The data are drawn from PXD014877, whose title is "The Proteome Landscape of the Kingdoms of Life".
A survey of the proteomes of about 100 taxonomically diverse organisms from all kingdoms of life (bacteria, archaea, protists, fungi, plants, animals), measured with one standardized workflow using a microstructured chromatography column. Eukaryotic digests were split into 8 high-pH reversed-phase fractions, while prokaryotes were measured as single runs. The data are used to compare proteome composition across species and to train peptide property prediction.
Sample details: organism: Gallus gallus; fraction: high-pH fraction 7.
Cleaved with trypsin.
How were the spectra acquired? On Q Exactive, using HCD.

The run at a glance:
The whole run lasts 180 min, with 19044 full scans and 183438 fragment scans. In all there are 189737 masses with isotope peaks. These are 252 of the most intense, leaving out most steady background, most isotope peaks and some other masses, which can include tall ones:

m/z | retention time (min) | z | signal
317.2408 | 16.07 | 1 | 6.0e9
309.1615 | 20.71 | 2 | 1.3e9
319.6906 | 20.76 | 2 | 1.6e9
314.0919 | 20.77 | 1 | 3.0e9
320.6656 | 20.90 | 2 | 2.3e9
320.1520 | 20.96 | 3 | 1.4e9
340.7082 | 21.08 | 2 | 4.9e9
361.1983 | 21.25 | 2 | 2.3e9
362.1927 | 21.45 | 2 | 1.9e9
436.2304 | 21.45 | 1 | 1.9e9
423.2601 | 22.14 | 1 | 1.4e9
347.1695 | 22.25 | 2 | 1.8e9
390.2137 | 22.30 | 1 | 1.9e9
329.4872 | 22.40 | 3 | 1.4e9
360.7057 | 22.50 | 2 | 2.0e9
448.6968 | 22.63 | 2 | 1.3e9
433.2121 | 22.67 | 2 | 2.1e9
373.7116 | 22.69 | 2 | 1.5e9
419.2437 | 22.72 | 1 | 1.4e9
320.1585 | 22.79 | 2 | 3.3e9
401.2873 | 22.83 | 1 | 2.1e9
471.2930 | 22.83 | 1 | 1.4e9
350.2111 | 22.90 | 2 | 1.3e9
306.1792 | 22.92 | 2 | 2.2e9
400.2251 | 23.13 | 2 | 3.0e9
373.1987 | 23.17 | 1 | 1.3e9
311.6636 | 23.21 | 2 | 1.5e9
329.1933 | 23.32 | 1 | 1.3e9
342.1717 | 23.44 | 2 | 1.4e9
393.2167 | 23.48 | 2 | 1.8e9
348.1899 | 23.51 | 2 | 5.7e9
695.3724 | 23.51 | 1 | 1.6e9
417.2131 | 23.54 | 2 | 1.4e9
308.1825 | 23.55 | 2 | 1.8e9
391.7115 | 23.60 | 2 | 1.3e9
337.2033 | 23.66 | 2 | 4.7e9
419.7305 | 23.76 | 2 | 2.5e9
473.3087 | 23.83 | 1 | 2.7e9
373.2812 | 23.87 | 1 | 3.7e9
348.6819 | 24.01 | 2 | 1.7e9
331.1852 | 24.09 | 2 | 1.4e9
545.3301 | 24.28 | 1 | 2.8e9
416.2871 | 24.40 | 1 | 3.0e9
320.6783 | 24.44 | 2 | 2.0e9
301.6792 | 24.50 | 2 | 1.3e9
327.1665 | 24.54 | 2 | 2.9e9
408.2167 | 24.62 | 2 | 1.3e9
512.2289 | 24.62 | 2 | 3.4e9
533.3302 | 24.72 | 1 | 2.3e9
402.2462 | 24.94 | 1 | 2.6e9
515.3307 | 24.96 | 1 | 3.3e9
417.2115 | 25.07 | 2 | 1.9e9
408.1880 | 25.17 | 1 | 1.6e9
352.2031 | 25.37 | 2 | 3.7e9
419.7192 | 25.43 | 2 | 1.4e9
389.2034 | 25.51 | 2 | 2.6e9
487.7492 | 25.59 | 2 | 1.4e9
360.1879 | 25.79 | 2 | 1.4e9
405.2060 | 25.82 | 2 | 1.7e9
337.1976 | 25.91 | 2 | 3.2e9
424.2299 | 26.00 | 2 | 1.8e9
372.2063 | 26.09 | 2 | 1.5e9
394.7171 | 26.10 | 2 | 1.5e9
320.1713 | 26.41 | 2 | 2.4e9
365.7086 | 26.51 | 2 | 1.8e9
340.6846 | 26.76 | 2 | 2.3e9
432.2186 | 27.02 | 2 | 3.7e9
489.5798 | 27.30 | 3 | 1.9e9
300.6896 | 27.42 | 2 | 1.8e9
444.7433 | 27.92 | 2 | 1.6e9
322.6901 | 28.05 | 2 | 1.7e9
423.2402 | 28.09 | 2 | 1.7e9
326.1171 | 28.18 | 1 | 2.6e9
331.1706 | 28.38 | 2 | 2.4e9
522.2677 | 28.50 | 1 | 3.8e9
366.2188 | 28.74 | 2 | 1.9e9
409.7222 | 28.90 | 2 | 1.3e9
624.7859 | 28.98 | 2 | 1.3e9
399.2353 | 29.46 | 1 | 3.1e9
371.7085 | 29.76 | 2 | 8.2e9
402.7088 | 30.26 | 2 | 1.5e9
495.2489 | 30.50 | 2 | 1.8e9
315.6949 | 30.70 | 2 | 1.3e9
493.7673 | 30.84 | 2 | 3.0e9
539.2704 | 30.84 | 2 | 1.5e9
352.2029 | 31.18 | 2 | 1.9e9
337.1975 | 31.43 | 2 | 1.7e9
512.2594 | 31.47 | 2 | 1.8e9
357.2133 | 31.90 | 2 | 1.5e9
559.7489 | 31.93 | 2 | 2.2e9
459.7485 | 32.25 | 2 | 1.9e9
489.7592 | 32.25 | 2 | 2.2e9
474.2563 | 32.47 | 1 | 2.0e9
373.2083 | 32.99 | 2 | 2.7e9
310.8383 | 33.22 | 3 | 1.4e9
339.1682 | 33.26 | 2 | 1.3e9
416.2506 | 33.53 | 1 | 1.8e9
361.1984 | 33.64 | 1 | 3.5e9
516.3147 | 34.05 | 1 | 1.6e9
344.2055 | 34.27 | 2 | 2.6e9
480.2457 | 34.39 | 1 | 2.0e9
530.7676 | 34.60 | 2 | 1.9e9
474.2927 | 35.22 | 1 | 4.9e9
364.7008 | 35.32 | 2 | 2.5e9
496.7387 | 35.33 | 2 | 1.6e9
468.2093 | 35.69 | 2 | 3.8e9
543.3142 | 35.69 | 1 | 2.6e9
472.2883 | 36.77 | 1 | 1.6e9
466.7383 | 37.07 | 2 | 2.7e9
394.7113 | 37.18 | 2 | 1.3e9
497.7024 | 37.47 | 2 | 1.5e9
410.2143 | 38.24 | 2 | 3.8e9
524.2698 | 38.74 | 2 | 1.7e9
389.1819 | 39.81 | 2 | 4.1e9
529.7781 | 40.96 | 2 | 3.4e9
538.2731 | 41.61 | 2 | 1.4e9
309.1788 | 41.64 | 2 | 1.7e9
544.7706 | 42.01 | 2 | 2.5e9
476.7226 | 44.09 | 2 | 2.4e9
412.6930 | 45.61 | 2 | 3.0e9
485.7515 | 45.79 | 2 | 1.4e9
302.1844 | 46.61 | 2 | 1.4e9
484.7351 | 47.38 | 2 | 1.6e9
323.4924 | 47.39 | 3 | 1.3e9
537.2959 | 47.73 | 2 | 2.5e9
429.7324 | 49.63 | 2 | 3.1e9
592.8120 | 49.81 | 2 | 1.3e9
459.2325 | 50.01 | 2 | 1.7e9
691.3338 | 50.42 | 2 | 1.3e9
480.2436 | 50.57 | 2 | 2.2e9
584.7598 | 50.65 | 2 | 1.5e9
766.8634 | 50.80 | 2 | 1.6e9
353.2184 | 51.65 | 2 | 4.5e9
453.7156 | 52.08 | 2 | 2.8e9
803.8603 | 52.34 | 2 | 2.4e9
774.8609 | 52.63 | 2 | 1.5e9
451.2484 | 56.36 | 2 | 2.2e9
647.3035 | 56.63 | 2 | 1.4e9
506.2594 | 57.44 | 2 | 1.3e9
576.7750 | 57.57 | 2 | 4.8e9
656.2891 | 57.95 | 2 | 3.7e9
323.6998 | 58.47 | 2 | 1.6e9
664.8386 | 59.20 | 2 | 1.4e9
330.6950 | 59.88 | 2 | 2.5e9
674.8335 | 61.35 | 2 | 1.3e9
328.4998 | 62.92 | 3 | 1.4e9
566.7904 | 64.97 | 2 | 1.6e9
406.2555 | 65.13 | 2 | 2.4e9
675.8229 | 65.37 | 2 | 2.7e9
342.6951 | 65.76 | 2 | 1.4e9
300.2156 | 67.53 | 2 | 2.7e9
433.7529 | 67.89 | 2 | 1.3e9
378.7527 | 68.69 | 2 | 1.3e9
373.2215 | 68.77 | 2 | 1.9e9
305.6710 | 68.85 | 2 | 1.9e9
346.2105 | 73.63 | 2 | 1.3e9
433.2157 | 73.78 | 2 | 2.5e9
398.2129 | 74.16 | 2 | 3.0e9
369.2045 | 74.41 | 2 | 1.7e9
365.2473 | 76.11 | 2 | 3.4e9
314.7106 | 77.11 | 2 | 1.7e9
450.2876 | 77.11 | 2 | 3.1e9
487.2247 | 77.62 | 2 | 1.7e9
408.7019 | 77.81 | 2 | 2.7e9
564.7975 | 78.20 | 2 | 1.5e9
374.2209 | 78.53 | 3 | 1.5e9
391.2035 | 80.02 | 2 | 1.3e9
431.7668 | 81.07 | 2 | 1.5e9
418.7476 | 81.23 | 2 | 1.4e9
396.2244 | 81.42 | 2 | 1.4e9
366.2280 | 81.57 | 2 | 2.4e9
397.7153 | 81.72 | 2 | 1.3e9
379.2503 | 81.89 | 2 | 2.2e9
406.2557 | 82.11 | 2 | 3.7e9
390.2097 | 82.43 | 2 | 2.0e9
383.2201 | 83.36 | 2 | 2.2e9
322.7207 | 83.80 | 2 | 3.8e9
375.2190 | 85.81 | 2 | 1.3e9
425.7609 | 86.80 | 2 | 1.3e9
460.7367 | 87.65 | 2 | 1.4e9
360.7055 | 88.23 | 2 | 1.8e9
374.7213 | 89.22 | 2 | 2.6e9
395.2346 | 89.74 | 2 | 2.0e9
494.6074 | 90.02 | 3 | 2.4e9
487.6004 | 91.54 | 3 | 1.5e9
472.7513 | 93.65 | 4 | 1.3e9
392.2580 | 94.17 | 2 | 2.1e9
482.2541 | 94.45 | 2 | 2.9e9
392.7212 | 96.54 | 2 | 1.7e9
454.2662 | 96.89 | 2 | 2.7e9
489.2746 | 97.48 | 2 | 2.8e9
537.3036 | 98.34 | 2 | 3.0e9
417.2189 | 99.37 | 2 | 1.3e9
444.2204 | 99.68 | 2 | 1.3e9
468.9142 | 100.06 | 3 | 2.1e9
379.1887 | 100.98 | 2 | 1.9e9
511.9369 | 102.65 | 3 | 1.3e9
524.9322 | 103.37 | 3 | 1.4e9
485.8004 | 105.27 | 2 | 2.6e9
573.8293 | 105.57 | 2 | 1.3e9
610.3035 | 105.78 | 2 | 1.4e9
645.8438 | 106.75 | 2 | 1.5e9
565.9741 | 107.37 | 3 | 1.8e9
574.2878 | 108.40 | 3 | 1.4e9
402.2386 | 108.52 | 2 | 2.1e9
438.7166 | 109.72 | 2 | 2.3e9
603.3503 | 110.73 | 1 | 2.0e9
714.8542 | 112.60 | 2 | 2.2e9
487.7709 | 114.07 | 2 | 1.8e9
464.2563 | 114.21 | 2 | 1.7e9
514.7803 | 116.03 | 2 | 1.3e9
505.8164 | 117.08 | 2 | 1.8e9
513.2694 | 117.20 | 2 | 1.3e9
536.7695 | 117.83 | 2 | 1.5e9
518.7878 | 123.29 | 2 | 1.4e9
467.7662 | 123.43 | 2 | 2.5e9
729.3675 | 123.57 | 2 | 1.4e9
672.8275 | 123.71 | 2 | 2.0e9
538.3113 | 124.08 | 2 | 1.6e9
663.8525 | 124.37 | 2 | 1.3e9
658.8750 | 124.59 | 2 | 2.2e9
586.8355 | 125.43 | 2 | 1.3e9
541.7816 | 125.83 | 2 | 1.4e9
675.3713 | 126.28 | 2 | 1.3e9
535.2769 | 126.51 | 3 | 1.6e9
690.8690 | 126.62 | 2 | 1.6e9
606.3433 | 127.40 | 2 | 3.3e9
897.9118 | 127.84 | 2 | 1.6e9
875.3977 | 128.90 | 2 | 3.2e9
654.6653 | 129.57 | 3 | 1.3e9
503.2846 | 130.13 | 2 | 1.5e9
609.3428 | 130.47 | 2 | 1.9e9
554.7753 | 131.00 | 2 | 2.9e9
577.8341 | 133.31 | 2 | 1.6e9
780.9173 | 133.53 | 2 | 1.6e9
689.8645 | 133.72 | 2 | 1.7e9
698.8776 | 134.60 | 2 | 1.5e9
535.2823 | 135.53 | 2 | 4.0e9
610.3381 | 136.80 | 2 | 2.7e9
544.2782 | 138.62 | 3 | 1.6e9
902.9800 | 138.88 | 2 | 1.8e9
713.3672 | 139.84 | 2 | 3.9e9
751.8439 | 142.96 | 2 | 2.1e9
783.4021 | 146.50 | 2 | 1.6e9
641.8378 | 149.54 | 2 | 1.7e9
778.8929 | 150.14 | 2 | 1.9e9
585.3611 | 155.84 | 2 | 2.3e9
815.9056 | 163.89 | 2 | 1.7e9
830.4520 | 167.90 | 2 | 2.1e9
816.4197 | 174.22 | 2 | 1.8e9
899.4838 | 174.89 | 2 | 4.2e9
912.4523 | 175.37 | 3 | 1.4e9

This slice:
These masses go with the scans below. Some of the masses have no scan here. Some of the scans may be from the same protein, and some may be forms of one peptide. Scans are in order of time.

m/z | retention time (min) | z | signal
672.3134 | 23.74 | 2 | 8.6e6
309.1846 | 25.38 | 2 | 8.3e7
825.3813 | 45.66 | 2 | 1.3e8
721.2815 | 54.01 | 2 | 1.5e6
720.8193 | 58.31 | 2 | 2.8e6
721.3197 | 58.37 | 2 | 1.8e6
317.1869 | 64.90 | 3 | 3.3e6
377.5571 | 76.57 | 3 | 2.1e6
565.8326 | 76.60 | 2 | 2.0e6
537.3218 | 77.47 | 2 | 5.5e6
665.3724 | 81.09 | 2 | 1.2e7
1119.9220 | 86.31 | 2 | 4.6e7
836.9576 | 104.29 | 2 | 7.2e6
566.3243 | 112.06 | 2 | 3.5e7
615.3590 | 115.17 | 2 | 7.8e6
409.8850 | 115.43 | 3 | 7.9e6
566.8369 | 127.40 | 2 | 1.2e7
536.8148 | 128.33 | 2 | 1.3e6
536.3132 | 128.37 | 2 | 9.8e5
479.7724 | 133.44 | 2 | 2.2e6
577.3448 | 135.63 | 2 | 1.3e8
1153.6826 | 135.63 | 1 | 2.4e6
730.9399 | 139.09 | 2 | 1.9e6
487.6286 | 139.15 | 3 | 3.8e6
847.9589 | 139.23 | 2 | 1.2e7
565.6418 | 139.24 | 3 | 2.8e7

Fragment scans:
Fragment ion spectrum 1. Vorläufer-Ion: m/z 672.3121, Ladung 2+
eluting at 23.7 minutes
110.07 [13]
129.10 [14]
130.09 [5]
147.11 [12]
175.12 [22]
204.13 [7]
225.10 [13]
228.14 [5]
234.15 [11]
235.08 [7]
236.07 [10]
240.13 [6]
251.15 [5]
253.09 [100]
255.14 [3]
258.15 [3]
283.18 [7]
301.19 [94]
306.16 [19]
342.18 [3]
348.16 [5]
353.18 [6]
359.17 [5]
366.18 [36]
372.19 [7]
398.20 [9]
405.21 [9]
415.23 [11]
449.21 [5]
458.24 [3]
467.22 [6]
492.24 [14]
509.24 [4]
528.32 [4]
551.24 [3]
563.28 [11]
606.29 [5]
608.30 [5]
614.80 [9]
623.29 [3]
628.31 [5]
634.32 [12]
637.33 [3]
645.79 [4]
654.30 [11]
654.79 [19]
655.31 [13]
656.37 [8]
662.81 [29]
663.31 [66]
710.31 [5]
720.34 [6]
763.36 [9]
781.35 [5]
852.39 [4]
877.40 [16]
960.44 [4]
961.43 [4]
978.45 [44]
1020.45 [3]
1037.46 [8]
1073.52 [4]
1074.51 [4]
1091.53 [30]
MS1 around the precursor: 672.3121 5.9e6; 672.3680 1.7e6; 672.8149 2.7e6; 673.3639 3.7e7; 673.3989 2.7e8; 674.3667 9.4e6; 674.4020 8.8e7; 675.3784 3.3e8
Match: DHLTNEAASGNSK, probability 0.99
Fragment matches: y1 +K = 147.11, y2 +S = 234.15, y4 +GN = 405.21, y5 +S = 492.24, y6 +A = 563.28, y7 +A = 634.32, y8 +E = 763.36, y9 +N = 877.40, y10 +T = 978.45, y11 +L = 1091.53, y12²⁺ +H = 614.80, b2 +DH = 253.09, b3 +L = 366.18, b4 +T = 467.22, b6 +NE = 710.31, b7 +A = 781.35, b8 +A = 852.39, y1-H2O = 129.10, y1-NH3 = 130.09, y10-H2O = 960.44, y10-NH3 = 961.43, y11-H2O = 1073.52, y11-NH3 = 1074.51, y12-NH3²⁺ = 606.29, b2-H2O = 235.08, b4-H2O = 449.21, a2 = 225.10, parent-H2O²⁺ = 663.31, HL internal = 251.15, Imm-H = 110.07

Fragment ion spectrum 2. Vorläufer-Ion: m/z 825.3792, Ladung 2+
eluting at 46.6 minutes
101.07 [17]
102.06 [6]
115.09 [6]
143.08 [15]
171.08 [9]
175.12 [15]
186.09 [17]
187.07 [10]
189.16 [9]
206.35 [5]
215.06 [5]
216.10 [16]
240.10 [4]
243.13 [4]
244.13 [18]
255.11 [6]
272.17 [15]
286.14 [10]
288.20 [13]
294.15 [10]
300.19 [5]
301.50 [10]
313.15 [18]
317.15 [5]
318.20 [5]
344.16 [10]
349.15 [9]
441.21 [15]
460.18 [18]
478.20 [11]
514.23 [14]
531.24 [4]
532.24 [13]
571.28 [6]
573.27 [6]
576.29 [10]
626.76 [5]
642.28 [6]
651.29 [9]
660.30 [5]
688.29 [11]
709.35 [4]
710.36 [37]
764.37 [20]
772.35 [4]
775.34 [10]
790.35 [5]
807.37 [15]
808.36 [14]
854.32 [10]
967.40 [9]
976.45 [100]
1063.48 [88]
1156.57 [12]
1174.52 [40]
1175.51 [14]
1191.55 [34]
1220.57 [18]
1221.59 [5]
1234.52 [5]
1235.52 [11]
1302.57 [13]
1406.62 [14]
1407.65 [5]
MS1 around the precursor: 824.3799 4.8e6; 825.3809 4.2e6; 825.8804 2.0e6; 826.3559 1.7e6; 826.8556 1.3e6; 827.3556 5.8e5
Match: KDSDIDLDDESELR, probability 0.55 / something unlisted, probability 0.45
Fragment matches: y1 +R = 175.12, y2 +L = 288.20, y8 = 976.45, y11²⁺ +DID = 660.30, y12 +S = 1406.62, b2 +KD = 244.13, y11-NH3 = 1302.57, y11-H2O²⁺ = 651.29, b3-H2O = 313.15, Imm-E = 102.06

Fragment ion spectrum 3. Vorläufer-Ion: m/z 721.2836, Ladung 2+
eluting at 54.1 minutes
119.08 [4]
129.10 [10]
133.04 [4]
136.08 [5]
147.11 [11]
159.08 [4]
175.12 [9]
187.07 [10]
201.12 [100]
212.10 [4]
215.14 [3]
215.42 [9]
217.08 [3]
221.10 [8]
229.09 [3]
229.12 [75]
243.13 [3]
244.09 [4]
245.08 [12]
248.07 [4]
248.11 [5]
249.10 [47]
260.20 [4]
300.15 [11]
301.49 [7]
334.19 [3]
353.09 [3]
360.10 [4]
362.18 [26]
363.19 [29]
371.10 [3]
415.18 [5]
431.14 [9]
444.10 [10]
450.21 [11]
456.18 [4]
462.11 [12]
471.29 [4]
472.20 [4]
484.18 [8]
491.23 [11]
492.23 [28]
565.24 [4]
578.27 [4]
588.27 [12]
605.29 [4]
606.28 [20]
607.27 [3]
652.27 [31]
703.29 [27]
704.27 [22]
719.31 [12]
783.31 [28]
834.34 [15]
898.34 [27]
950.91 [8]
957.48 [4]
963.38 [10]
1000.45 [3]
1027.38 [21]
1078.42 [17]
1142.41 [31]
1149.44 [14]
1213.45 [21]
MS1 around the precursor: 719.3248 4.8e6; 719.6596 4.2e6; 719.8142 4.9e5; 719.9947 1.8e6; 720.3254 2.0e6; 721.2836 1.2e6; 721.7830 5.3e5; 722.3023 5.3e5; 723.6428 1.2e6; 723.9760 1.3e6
Match: DLADEDMSDM[Oxidation]QR, probability 0.99
Fragment matches: y1 +R = 175.12, y3 +M[Oxidation]Q = 450.21, y4 +D = 565.24, y5 +S = 652.27, y6 +M = 783.31, y7 +D = 898.34, y8 +E = 1027.38, y9 +D = 1142.41, y10 +A = 1213.45, b2 +DL = 229.12, b3 +A = 300.15, b4 +D = 415.18, y6-CH4SO = 719.31, y7-CH4SO = 834.34, y8-CH4SO = 963.38, a2 = 201.12, AD-CO internal = 159.08, AD internal = 187.07, DE-CO internal = 217.08, DE internal = 245.08, DED internal = 360.10, ADED internal = 431.14

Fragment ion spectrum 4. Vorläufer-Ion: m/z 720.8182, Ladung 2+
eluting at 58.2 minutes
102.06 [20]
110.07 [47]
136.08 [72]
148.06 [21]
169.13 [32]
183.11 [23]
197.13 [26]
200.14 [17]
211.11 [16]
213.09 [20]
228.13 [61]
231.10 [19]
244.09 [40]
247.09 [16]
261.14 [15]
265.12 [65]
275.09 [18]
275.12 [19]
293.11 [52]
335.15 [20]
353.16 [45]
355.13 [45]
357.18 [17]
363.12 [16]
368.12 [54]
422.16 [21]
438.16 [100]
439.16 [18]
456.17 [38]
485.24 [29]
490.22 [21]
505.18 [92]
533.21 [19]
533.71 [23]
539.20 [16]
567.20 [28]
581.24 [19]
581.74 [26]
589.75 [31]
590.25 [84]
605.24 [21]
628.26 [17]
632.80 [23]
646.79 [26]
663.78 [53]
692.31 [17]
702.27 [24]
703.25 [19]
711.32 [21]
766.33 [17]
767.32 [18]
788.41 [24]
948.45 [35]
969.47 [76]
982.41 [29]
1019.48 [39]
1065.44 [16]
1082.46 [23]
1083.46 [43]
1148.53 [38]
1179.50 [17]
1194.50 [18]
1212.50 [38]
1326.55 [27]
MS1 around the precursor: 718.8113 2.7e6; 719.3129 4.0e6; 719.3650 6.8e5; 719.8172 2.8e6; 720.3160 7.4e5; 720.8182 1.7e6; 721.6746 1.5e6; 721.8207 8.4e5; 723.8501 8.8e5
Match: YEEAC[Carbamidomethyl]EEALQAK, probability 0.90
Fragment matches: y7 = 788.41, y8 +C[Carbamidomethyl] = 948.45, y9 +A = 1019.48, y10 +E = 1148.53, b2 +YE = 293.11, b3 +E = 422.16, y2-H2O = 200.14, a2 = 265.12, Imm-E = 102.06, Imm-Y = 136.08

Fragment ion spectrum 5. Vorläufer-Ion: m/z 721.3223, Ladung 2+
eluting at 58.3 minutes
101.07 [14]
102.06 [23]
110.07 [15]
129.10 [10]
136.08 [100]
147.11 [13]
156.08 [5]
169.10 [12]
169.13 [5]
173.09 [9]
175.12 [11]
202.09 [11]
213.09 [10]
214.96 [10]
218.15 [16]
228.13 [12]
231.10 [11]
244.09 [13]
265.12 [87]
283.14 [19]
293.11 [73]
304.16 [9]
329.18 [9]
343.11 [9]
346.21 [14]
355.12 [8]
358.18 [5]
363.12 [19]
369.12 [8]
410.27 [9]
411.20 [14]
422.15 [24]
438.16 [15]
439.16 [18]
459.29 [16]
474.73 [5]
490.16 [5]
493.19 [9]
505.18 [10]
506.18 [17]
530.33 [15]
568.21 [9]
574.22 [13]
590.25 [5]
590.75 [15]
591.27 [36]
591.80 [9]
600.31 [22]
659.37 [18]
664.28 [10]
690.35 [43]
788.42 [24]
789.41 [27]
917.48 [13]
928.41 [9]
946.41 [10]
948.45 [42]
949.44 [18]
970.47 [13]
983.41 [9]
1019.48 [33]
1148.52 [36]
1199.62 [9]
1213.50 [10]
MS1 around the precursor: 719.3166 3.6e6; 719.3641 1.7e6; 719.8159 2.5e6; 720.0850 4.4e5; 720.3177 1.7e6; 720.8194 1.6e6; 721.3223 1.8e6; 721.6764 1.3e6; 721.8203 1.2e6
Match: YEEAC[Carbamidomethyl]EEALQAK via the M+1 peak, probability 0.99
Fragment matches: y1 +K = 147.11, y2 +A = 218.15, y3 +Q = 346.21, y4 +L = 459.29, y5 +A = 530.33, y6 +E = 659.37, y7 +E = 788.42, y8 +C[Carbamidomethyl] = 948.45, y8²⁺ = 474.73, y9 +A = 1019.48, y10 +E = 1148.52, b2 +YE = 293.11, b3 +E = 422.15, b4 +A = 493.19, y1-H2O = 129.10, y3-NH3 = 329.18, a2 = 265.12, EEAC[Carbamidomethyl] internal = 490.16, Imm-Q = 101.07, Imm-E = 102.06, Imm-Y = 136.08, y7 iso1 = 789.41

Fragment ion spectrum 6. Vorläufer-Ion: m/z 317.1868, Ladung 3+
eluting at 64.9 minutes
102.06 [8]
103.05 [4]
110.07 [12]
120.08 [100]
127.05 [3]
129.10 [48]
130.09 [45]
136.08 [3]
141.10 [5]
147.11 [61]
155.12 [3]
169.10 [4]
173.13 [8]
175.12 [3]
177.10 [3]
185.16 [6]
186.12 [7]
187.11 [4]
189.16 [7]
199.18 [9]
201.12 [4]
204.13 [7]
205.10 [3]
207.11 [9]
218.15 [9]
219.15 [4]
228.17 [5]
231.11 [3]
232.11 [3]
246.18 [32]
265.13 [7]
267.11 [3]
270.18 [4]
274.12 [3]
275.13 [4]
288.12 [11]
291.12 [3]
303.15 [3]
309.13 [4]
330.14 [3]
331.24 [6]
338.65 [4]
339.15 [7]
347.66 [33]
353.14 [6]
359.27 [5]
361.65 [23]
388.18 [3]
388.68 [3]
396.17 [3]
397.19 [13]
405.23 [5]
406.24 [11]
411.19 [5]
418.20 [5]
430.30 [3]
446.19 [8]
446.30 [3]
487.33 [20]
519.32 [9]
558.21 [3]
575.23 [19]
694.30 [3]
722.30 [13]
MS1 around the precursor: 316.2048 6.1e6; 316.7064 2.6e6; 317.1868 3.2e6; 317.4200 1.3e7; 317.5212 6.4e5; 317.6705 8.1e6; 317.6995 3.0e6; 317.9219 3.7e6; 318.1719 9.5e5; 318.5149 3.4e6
Match: unknown
Some peaks fit a peptide that may have been co-isolated: GNHHEFVSLVK, charge 4, m/z 317.42; its peaks: y1 = 147.11, y2 = 246.18, b3 = 309.13, y3 = 359.27, b4 = 446.19, y4 = 446.30, b5 = 575.23, b6 = 722.30

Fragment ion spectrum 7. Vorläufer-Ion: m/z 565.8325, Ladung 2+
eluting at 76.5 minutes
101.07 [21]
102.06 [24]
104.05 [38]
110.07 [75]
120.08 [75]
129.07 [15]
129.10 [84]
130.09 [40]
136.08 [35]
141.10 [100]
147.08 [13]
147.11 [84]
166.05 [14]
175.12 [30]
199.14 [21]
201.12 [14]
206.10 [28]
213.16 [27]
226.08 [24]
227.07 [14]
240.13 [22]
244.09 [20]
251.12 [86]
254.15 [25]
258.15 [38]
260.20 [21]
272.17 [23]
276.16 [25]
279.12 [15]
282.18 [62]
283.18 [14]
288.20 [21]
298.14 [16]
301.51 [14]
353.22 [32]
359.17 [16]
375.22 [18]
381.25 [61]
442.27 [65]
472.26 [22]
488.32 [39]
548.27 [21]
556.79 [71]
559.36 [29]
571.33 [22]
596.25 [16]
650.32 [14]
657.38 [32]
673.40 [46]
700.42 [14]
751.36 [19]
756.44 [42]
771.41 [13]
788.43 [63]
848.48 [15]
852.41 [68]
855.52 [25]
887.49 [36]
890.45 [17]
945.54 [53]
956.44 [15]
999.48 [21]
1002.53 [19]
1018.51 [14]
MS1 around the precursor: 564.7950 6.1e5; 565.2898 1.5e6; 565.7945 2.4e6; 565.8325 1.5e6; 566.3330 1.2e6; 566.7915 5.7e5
Match: K[Carbamidomethyl]PNFLVVEK, probability 0.90
Fragment matches: y1 +K = 147.11, y2 +E = 276.16, y3 +V = 375.22, y7 = 848.48, y8 +P = 945.54, b2 +K[Carbamidomethyl]P = 283.18, b5 +NFL = 657.38, b6 +V = 756.44, b7 +V = 855.52, y1-H2O = 129.10, y1-NH3 = 130.09, y2-H2O = 258.15, PNF internal = 359.17, PNFL internal = 472.26, PNFLV internal = 571.33, Imm-E = 102.06, Imm-F = 120.08

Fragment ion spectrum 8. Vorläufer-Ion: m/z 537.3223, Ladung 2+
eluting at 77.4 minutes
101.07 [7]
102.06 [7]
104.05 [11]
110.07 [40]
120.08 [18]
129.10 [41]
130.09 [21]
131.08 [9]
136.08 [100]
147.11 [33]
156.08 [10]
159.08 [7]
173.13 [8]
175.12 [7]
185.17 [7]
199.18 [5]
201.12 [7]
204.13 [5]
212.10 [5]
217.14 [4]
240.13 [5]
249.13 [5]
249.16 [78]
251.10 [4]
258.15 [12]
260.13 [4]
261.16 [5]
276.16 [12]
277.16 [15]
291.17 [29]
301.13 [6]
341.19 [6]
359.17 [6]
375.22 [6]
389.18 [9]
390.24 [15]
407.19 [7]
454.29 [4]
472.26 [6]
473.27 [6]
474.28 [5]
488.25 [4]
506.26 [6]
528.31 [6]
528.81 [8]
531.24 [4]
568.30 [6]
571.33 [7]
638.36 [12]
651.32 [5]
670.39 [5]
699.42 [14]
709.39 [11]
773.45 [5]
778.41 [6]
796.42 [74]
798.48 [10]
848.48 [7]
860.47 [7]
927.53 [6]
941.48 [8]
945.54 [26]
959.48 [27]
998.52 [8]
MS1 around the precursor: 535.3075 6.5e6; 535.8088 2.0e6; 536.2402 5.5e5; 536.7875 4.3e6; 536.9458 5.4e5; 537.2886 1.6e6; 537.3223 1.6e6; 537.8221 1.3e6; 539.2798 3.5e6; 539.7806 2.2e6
Compared with scan 7, this peptide measures about 57.02 Da lighter. The peaks in common include that scan's y1, y2, y3, y7 and y8. Moved by the same mass: that scan's b6 to 699.42, b7 to 798.48.
Match: KPNFLVVEK, probability 0.99
Fragment matches: y1 +K = 147.11, y2 +E = 276.16, y3 +V = 375.22, y4 +V = 474.28, y7 +NFL = 848.48, y8 +P = 945.54, y8²⁺ = 473.27, b6 = 699.42, b7 +V = 798.48, b8 +E = 927.53, y1-H2O = 129.10, y1-NH3 = 130.09, y2-H2O = 258.15, parent-H2O²⁺ = 528.31, parent-NH3²⁺ = 528.81, PNF internal = 359.17, PNFL internal = 472.26, PNFLVV internal = 670.39, Imm-E = 102.06, Imm-F = 120.08
Probably mixed in: IYSATFVSGK, charge 2, m/z 536.79; its peaks: y2 = 204.13, b2 = 277.16, y3 = 291.17, y7 = 709.39, y8 = 796.42, y9 = 959.48

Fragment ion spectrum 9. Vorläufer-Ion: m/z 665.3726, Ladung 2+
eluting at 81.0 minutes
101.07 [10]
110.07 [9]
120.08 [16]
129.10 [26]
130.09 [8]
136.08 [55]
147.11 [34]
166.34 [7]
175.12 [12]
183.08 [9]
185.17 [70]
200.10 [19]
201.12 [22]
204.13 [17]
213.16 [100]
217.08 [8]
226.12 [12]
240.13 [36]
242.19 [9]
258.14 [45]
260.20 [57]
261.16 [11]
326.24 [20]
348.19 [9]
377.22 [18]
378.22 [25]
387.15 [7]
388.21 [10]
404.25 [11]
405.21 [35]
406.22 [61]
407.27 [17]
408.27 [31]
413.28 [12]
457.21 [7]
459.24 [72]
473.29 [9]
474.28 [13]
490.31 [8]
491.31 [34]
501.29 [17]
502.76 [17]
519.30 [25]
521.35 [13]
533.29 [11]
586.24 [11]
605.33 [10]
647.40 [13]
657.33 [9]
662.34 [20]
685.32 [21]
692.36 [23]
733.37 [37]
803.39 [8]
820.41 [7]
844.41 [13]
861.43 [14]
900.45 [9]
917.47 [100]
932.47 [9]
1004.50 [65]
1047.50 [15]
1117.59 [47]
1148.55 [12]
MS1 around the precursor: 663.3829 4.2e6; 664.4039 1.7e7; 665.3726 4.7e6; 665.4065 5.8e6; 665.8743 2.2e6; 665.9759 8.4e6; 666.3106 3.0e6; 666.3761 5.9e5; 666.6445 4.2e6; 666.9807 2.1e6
Match: VLLSPQSGSLSNK, probability 0.99
Fragment matches: y1 +K = 147.11, y2 +N = 261.16, y3 +S = 348.19, y6 +GSL = 605.33, y7 +S = 692.36, y8 +Q = 820.41, y9 +P = 917.47, y9²⁺ = 459.24, y10 +S = 1004.50, y10²⁺ = 502.76, y11 +L = 1117.59, b2 +VL = 213.16, b3 +L = 326.24, b4 +S = 413.28, y1-H2O = 129.10, y1-NH3 = 130.09, y8-NH3 = 803.39, y9-NH3 = 900.45, a2 = 185.17, LS internal = 201.12, PQ internal = 226.12, GSL-H2O internal = 240.13, GSL internal = 258.14, Imm-Q = 101.07
Probably mixed in: AQQEEVYTDAQAEESLGK, charge 3, m/z 665.98; its peaks: b2 = 200.10, y2 = 204.13, y4 = 404.25, b4 = 457.21, y5 = 533.29, y6 = 662.34, b6 = 685.32, y7 = 733.37, y8 = 861.43, y9 = 932.47, y10 = 1047.50, y11 = 1148.55

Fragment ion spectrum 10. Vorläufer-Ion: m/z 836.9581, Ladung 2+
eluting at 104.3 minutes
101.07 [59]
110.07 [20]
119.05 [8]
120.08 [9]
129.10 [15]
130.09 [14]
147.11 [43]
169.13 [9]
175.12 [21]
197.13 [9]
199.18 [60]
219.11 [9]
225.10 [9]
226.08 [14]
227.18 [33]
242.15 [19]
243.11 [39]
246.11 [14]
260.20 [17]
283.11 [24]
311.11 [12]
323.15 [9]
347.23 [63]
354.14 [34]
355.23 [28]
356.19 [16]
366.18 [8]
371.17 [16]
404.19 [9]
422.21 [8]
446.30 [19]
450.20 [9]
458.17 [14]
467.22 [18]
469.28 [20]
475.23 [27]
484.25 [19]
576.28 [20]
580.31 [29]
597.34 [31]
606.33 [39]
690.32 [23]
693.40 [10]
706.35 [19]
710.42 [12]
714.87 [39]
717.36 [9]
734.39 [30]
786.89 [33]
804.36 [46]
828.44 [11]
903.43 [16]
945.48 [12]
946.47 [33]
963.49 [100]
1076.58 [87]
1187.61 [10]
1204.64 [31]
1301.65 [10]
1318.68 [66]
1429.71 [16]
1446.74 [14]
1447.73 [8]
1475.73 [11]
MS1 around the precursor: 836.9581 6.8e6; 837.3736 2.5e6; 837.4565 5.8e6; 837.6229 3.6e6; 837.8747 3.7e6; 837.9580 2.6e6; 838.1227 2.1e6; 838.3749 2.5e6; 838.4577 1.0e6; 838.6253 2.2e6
Match: LLQNQLQTQC[Carbamidomethyl]VSLK, probability 0.99
Fragment matches: y1 +K = 147.11, y2 +L = 260.20, y3 +S = 347.23, y4 +V = 446.30, y5 +C[Carbamidomethyl] = 606.33, y6 +Q = 734.39, y8 +QT = 963.49, y9 +L = 1076.58, y10 +Q = 1204.64, y11 +N = 1318.68, y12 +Q = 1446.74, b2 +LL = 227.18, b3 +Q = 355.23, b4 +N = 469.28, b5 +Q = 597.34, b6 +L = 710.42, y1-H2O = 129.10, y1-NH3 = 130.09, y6-NH3 = 717.36, y8-H2O = 945.48, y8-NH3 = 946.47, y10-NH3 = 1187.61, y11-NH3 = 1301.65, y12-NH3 = 1429.71, y12-H2O²⁺ = 714.87, b5-NH3 = 580.31, b6-NH3 = 693.40, a2 = 199.18, parent-NH3²⁺ = 828.44, LQ internal = 242.15, QN internal = 243.11, LQN internal = 356.19, QNQ internal = 371.17, LQNQ internal = 484.25, Imm-Q = 101.07

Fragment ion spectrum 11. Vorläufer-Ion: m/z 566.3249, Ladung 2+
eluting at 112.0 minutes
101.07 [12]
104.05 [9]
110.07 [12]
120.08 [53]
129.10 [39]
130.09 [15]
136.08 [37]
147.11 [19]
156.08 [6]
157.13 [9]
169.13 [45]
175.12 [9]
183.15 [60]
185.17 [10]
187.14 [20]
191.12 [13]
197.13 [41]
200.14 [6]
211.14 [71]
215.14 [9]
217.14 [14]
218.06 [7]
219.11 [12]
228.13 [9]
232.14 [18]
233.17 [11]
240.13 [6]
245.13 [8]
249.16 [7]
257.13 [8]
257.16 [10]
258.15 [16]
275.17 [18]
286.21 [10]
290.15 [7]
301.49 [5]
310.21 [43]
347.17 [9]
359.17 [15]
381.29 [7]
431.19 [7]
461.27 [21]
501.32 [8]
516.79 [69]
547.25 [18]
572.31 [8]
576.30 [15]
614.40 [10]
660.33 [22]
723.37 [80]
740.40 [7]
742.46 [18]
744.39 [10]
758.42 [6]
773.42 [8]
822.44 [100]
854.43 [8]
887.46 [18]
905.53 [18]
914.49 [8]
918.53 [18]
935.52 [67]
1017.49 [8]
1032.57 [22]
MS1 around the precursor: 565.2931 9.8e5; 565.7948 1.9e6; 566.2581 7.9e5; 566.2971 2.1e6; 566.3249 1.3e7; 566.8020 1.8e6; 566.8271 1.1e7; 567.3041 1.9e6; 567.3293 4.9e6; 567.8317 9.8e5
Match: VPLVFDSVQK, probability 0.99
Fragment matches: y1 +K = 147.11, y2 +Q = 275.17, y4 +SV = 461.27, y5 +D = 576.30, y6 +F = 723.37, y7 +V = 822.44, y8 +L = 935.52, y9 +P = 1032.57, y9²⁺ = 516.79, b2 +VP = 197.13, b3 +L = 310.21, y1-H2O = 129.10, y1-NH3 = 130.09, y2-H2O = 257.16, y2-NH3 = 258.15, b7-H2O = 740.40, a2 = 169.13, PL-CO internal = 183.15, VQ-CO internal = 200.14, PL internal = 211.14, VQ internal = 228.13, PLVFD internal = 572.31, Imm-Q = 101.07, Imm-F = 120.08

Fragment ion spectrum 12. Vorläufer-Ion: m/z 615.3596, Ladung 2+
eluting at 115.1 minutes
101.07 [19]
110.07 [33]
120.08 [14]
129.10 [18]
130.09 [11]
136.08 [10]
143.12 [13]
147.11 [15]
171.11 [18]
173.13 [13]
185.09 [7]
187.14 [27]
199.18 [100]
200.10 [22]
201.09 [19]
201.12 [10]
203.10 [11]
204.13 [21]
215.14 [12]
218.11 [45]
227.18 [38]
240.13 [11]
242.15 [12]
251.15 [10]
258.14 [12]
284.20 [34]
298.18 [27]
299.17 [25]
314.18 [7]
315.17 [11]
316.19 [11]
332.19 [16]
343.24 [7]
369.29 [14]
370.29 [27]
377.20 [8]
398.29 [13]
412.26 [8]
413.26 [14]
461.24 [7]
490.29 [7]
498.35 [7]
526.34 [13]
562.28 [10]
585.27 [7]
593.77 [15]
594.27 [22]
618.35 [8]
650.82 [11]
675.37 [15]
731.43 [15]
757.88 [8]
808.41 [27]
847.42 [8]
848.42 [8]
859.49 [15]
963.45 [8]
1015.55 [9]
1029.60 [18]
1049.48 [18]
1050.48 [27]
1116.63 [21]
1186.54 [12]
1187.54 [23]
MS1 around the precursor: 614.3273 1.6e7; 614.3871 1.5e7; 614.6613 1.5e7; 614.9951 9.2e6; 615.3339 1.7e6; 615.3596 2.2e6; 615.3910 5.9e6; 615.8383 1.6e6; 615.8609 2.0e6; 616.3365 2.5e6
Match: ISGLQLQLTEK, probability 0.99
Fragment matches: y1 +K = 147.11, y3 +TE = 377.20, y4 +L = 490.29, y5 +Q = 618.35, y6 +L = 731.43, y7 +Q = 859.49, y9 +GL = 1029.60, y10 +S = 1116.63, b2 +IS = 201.12, b3 +G = 258.14, y1-H2O = 129.10, y1-NH3 = 130.09, b3-H2O = 240.13, a2 = 173.13, Imm-Q = 101.07
Probably mixed in: LLTTILHSDGDLTEQGK, charge 3, m/z 614.33; its peaks: y2 = 204.13, b2 = 227.18, y3 = 332.19, y4 = 461.24, y5 = 562.28, y6 = 675.37, y10 = 1049.48, y11 = 1186.54

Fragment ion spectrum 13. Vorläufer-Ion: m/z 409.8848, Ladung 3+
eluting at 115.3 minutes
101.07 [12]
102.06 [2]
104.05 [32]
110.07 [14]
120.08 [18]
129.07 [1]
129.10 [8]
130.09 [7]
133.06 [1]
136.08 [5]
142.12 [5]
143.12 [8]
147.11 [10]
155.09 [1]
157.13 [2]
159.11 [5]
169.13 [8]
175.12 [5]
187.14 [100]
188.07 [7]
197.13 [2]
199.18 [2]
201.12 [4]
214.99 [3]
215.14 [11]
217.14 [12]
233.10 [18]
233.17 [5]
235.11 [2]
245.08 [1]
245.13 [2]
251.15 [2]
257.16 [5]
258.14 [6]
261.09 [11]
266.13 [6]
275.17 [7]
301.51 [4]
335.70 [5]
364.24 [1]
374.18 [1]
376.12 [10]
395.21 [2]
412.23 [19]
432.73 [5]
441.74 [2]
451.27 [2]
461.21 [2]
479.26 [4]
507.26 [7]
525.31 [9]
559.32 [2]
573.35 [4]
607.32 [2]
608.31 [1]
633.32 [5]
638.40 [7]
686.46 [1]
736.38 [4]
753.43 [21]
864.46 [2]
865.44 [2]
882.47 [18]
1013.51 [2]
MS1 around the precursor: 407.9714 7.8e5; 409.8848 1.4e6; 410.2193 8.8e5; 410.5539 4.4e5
Match: TIMEDLLHQK, probability 0.99
Fragment matches: y1 +K = 147.11, y2 +Q = 275.17, y3 +H = 412.23, y4 +L = 525.31, y5 +L = 638.40, y6 +D = 753.43, y7 +E = 882.47, y7²⁺ = 441.74, y8 +M = 1013.51, y8²⁺ = 507.26, b2 +TI = 215.14, y1-H2O = 129.10, y1-NH3 = 130.09, y2-H2O = 257.16, y2-NH3 = 258.14, y3-NH3 = 395.21, y7-H2O = 864.46, y7-NH3 = 865.44, y7-H2O²⁺ = 432.73, b2-H2O = 197.13, a2 = 187.14, IM-CO internal = 217.14, ME-CO internal = 233.10, ED internal = 245.08, IM internal = 245.13, LH internal = 251.15, ME internal = 261.09, HQ internal = 266.13, LLH internal = 364.24, IME internal = 374.18, MED internal = 376.12, DLLH internal = 479.26, Imm-Q = 101.07, Imm-E = 102.06, Imm-M = 104.05, Imm-H = 110.07

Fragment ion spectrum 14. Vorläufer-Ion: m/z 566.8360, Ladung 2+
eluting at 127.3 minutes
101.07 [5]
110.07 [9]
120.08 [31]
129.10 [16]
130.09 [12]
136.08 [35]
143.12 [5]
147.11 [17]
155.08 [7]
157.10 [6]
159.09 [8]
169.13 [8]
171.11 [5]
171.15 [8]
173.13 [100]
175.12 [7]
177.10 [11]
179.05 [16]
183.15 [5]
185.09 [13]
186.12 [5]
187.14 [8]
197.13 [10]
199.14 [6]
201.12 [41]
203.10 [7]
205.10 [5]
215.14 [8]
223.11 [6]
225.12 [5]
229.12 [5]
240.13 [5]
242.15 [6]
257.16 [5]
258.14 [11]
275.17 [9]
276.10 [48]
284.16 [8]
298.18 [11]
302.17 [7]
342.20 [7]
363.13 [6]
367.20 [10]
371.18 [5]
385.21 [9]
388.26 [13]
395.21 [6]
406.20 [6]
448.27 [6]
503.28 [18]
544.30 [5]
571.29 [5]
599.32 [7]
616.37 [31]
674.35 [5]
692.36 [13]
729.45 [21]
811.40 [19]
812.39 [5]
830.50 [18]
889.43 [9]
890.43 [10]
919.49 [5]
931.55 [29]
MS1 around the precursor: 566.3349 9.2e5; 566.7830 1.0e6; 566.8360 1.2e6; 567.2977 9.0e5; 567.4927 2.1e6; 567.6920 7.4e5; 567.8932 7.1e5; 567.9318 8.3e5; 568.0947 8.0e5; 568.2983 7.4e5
Match: SLTTIIDLQK via the M+1 peak, probability 0.99
Fragment matches: y1 +K = 147.11, y2 +Q = 275.17, y3 +L = 388.26, y4 +D = 503.28, y5 +I = 616.37, y6 +I = 729.45, y7 +T = 830.50, y8 +T = 931.55, b2 +SL = 201.12, b3 +T = 302.17, y1-H2O = 129.10, y1-NH3 = 130.09, y2-H2O = 257.16, y2-NH3 = 258.14, b3-H2O = 284.16, b4-H2O = 385.21, a2 = 173.13, TT-H2O internal = 185.09, LT-CO internal = 187.14, LT-H2O internal = 197.13, TT internal = 203.10, LT internal = 215.14, ID internal = 229.12, LQ internal = 242.15, IID internal = 342.20, Imm-Q = 101.07

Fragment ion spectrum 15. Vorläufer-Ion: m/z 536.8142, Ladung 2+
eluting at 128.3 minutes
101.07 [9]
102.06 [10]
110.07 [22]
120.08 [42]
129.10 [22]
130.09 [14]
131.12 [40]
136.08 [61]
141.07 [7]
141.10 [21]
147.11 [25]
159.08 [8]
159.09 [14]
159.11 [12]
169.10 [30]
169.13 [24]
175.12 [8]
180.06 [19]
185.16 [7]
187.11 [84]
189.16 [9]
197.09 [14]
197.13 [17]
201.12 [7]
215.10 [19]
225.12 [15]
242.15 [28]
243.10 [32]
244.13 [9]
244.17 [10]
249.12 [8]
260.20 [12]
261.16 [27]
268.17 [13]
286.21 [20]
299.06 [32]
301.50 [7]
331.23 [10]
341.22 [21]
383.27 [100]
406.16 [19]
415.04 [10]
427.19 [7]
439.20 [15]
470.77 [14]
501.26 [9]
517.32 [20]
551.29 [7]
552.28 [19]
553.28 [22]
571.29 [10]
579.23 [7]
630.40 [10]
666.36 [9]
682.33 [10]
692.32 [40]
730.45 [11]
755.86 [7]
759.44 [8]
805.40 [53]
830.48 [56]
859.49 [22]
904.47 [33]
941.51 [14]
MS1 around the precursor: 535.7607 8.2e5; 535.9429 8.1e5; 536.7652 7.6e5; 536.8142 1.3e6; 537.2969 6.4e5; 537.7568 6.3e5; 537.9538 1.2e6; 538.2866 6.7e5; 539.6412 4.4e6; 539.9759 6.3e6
Match: LQAEIWALK via the M+1 peak, probability 0.99
Fragment matches: y1 +K = 147.11, y2 +L = 260.20, y3 +A = 331.23, y4 +W = 517.32, y5 +I = 630.40, y6 +E = 759.44, y7 +A = 830.48, b2 +LQ = 242.15, y1-H2O = 129.10, y1-NH3 = 130.09, y8-NH3 = 941.51, y8-H2O²⁺ = 470.77, b2-NH3 = 225.12, Imm-Q = 101.07, Imm-E = 102.06, Imm-W = 159.09

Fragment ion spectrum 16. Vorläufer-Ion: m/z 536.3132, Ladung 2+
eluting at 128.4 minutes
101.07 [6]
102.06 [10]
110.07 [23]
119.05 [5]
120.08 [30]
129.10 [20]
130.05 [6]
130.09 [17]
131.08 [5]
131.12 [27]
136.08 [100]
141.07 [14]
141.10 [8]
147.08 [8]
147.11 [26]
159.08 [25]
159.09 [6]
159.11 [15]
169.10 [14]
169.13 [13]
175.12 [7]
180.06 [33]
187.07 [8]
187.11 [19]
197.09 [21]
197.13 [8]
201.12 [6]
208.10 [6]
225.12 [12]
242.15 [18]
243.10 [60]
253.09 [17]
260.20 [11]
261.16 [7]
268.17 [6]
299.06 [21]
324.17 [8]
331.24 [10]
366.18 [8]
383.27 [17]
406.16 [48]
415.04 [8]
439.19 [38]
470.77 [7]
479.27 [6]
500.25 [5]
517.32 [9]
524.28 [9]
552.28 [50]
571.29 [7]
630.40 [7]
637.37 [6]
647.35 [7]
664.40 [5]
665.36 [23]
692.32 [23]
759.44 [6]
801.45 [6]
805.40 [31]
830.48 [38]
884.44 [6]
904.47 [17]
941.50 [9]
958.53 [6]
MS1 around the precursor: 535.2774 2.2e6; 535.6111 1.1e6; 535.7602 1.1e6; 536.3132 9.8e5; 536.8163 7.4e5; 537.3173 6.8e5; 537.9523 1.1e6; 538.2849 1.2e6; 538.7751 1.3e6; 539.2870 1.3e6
Match: LQAEIWALK, probability 0.99
Fragment matches: y1 +K = 147.11, y2 +L = 260.20, y3 +A = 331.24, y4 +W = 517.32, y5 +I = 630.40, y6 +E = 759.44, y7 +A = 830.48, y8 +Q = 958.53, b2 +LQ = 242.15, y1-H2O = 129.10, y1-NH3 = 130.09, y8-NH3 = 941.50, y8-H2O²⁺ = 470.77, b2-NH3 = 225.12, Imm-Q = 101.07, Imm-E = 102.06, Imm-W = 159.09

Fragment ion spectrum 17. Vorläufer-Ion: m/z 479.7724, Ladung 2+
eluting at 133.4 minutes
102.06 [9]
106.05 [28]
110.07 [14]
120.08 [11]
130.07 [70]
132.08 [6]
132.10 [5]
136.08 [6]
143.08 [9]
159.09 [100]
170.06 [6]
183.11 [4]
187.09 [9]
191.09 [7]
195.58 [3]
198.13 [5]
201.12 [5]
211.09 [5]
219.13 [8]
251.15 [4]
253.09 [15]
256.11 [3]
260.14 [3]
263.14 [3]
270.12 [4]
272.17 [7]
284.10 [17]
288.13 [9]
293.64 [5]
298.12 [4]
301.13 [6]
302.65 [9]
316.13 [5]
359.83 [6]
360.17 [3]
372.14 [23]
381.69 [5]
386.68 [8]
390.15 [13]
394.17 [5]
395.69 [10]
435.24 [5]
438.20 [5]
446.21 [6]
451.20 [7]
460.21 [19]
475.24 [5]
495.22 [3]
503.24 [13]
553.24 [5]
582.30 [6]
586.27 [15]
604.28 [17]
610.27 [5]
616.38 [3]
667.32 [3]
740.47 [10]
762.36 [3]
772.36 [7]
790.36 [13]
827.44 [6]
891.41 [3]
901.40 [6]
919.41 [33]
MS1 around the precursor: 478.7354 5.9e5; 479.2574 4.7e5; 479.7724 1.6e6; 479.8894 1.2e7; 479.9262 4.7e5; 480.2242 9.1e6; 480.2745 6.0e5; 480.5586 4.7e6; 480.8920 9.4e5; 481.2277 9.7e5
Match: not identified

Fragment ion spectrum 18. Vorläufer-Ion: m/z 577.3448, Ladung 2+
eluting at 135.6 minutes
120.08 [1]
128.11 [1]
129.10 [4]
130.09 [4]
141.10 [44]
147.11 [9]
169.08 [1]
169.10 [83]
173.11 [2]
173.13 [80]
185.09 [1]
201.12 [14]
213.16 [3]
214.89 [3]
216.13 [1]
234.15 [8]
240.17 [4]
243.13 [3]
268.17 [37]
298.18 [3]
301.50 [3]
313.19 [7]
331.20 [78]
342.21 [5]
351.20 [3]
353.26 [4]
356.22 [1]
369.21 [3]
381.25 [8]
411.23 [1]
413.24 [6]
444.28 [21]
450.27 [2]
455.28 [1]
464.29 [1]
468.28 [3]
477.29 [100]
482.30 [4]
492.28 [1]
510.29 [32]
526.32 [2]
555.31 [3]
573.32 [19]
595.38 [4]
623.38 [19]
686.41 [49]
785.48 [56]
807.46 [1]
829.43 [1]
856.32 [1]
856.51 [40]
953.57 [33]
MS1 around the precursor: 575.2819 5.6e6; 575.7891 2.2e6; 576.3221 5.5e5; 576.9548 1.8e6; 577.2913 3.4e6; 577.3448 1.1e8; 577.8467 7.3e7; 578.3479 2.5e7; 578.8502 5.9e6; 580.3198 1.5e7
Match: SIPAVLEIPSK, probability 0.99
Fragment matches: y1 +K = 147.11, y2 +S = 234.15, y3 +P = 331.20, y4 +I = 444.28, y5 +E = 573.32, y6 +L = 686.41, y7 +V = 785.48, y8 +A = 856.51, y9 +P = 953.57, y9²⁺ = 477.29, b2 +SI = 201.12, b3 +P = 298.18, b4 +A = 369.21, b5 +V = 468.28, y1-H2O = 129.10, y1-NH3 = 130.09, y2-H2O = 216.13, y3-H2O = 313.19, y5-H2O = 555.31, b4-H2O = 351.20, b5-H2O = 450.27, a2 = 173.13, PA-CO internal = 141.10, PA internal = 169.10, PS internal = 185.09, VL internal = 213.16, LE internal = 243.13, PAV internal = 268.17, LEI internal = 356.22, IPAV internal = 381.25, AVLE internal = 413.24, PAVLE internal = 510.29, PAVLEI internal = 623.38

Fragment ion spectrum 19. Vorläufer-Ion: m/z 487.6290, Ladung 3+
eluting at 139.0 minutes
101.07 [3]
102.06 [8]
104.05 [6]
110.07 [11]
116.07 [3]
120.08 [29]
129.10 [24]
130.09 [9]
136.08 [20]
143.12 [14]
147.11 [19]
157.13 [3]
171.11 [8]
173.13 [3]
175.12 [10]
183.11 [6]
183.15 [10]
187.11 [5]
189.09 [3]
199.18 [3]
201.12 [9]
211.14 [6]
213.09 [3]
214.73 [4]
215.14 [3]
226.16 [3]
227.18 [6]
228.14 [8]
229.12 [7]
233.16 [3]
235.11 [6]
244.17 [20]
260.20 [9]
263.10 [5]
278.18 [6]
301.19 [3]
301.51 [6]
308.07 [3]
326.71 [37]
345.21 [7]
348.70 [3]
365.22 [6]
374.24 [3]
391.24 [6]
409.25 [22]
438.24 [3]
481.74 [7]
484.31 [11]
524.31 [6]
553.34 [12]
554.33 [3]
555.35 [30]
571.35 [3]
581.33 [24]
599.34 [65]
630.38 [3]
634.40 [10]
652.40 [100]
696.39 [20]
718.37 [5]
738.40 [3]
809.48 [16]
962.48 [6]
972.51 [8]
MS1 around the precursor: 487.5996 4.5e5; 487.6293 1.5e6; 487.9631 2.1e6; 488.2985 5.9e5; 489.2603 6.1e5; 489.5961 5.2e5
Match: KIELDPLPPLTPK, probability 0.99
Fragment matches: y1 +K = 147.11, y2 +P = 244.17, y3 +T = 345.21, y5 +PL = 555.35, y5²⁺ = 278.18, y6 +P = 652.40, y6²⁺ = 326.71, b4 = 484.31, b5 +D = 599.34, b6 +P = 696.39, b6²⁺ = 348.70, b7 +L = 809.48, y1-H2O = 129.10, y1-NH3 = 130.09, y2-H2O = 226.16, y6-H2O = 634.40, y7-H2O²⁺ = 374.24, b5-H2O = 581.33, a5 = 571.35, PL-CO internal = 183.15, LD-CO internal = 201.12, PL internal = 211.14, DP internal = 213.09, LT internal = 215.14, LD internal = 229.12, PPLT internal = 409.25, Imm-E = 102.06

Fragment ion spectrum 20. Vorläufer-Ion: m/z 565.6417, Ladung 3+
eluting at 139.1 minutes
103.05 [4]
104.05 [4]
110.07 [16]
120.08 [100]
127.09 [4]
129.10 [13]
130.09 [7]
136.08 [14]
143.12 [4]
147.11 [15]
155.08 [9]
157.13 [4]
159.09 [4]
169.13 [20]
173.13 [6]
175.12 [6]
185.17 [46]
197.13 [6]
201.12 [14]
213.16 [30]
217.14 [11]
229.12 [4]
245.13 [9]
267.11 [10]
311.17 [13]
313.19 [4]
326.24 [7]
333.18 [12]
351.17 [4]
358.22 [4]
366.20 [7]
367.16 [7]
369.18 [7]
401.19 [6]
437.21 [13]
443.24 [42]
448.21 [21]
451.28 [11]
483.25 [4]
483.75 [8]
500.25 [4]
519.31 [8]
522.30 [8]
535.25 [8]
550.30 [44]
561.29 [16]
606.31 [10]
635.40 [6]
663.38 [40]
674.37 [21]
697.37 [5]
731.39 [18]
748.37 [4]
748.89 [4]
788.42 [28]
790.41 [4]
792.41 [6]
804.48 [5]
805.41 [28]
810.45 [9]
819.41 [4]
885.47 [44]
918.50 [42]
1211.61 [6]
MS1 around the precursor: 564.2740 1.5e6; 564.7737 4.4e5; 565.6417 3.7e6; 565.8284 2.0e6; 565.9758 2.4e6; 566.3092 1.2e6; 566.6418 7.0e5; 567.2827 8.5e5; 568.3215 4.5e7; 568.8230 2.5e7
Match: HEVALIFPGPDSVSVK, probability 0.99
Fragment matches: y1 +K = 147.11, y5 = 519.31, y7 +PD = 731.39, y7²⁺ = 366.20, y8 +G = 788.42, y9 +P = 885.47, y9²⁺ = 443.24, b2 +HE = 267.11, b4 +VA = 437.21, b5 +L = 550.30, b6 +I = 663.38, b7 +F = 810.45, y1-H2O = 129.10, y1-NH3 = 130.09, a5 = 522.30, PG-CO internal = 127.09, PG internal = 155.08, EV-CO internal = 201.12, EV internal = 229.12, PGPD internal = 367.16, Imm-H = 110.07, Imm-F = 120.08

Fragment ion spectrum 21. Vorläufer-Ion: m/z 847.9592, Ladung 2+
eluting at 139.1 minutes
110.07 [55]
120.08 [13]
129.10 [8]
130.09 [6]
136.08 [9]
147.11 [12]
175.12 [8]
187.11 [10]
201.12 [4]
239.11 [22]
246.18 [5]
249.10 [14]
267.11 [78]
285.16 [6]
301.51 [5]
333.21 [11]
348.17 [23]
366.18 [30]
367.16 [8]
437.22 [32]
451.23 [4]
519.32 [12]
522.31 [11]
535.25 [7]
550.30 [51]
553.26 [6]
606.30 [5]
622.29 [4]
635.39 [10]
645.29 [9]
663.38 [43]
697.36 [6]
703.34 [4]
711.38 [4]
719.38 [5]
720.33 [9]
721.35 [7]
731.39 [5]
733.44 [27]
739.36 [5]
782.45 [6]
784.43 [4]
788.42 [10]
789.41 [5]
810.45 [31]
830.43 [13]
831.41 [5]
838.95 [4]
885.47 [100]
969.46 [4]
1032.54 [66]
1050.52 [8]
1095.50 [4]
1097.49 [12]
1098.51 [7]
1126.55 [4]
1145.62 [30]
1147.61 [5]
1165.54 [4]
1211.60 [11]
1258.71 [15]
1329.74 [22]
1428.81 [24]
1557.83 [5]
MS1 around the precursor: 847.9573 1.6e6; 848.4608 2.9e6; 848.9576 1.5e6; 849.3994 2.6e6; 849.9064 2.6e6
Same neutral mass as scan 20, at another charge and at about the same time. The peaks in common include scan 20's b5, b6, b7, y1, y5, y7, y8 and y9.
Match: HEVALIFPGPDSVSVK, probability 0.99
Fragment matches: y1 +K = 147.11, y2 +V = 246.18, y3 +S = 333.21, y5 +SV = 519.32, y7 +PD = 731.39, y8 +G = 788.42, y9 +P = 885.47, y10 +F = 1032.54, y11 +I = 1145.62, y12 +L = 1258.71, y13 +A = 1329.74, y14 +V = 1428.81, b2 +HE = 267.11, b3 +V = 366.18, b4 +A = 437.22, b5 +L = 550.30, b6 +I = 663.38, b7 +F = 810.45, y1-H2O = 129.10, y1-NH3 = 130.09, b2-H2O = 249.10, b3-H2O = 348.17, a2 = 239.11, a5 = 522.31, a6 = 635.39, a7 = 782.45, SV internal = 187.11, PGPD internal = 367.16, PGPDSV internal = 553.26, Imm-H = 110.07, Imm-F = 120.08

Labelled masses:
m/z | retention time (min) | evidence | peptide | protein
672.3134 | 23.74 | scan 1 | DHLTNEAASGNSK | UACA
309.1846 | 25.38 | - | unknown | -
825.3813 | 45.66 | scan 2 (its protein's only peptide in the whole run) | KDSDIDLDDESELR (uncertain) | Transcription elongation factor spt6 (A0A3B5Y3W2), if the peptide is right (rests on one peptide)
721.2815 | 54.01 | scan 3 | DLADEDMSDM[Oxidation]QR | ZCCHC6
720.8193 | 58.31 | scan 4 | YEEAC[Carbamidomethyl]EEALQAK | UACA
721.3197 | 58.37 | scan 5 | YEEAC[Carbamidomethyl]EEALQAK via the M+1 peak | UACA
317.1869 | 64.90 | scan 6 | unknown | -
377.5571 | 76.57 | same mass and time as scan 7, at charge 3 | K[Carbamidomethyl]PNFLVVEK | atp6v1f
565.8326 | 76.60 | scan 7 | K[Carbamidomethyl]PNFLVVEK | atp6v1f
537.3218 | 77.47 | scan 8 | KPNFLVVEK | atp6v1f
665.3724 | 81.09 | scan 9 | VLLSPQSGSLSNK | ZCCHC6
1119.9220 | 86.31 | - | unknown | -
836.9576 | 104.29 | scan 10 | LLQNQLQTQC[Carbamidomethyl]VSLK | UACA
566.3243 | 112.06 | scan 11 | VPLVFDSVQK | ZCCHC6
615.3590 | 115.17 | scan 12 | ISGLQLQLTEK | UACA
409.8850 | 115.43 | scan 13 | TIMEDLLHQK | ZCCHC6
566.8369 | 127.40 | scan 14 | SLTTIIDLQK via the M+1 peak | UACA
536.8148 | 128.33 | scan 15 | LQAEIWALK via the M+1 peak | UACA
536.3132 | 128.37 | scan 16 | LQAEIWALK | UACA
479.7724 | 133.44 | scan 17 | unknown | -
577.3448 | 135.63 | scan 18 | SIPAVLEIPSK | atp6v1f (or a close relative)
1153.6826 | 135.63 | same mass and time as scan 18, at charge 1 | SIPAVLEIPSK | atp6v1f (or a close relative)
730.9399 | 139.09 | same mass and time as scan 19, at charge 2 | KIELDPLPPLTPK | ZCCHC6
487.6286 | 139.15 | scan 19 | KIELDPLPPLTPK | ZCCHC6
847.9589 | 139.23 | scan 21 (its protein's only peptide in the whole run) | HEVALIFPGPDSVSVK | DTWD1 (rests on one peptide)
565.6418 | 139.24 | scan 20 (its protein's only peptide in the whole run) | HEVALIFPGPDSVSVK | DTWD1 (rests on one peptide)

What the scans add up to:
- Scans 1, 4, 5, 10, 12, 14, 15 and 16: 6 peptides of Uveal autoantigen with coiled-coil domains and ankyrin repeats (UACA, A0A8V0Z5Q3). These scans cover residues 364-374, 542-554, 677-685, 930-943, 1267-1278 and 1312-1321 of its 1432 residues.
- Scans 3, 9, 11, 13 and 19: 5 peptides of RNA uridylyltransferase (ZCCHC6, A0A8V0Y1I4). These scans cover residues 151-162, 316-325, 525-534, 986-998 and 1514-1526 of its 1542 residues.
- Scans 7, 8 and 18: 2 peptides of V-type proton ATPase subunit F (atp6v1f, Q6DRK0, Danio rerio). These scans cover residues 33-41 and 84-94 of its 119 residues. 1 of the peptides could also come from a close relative.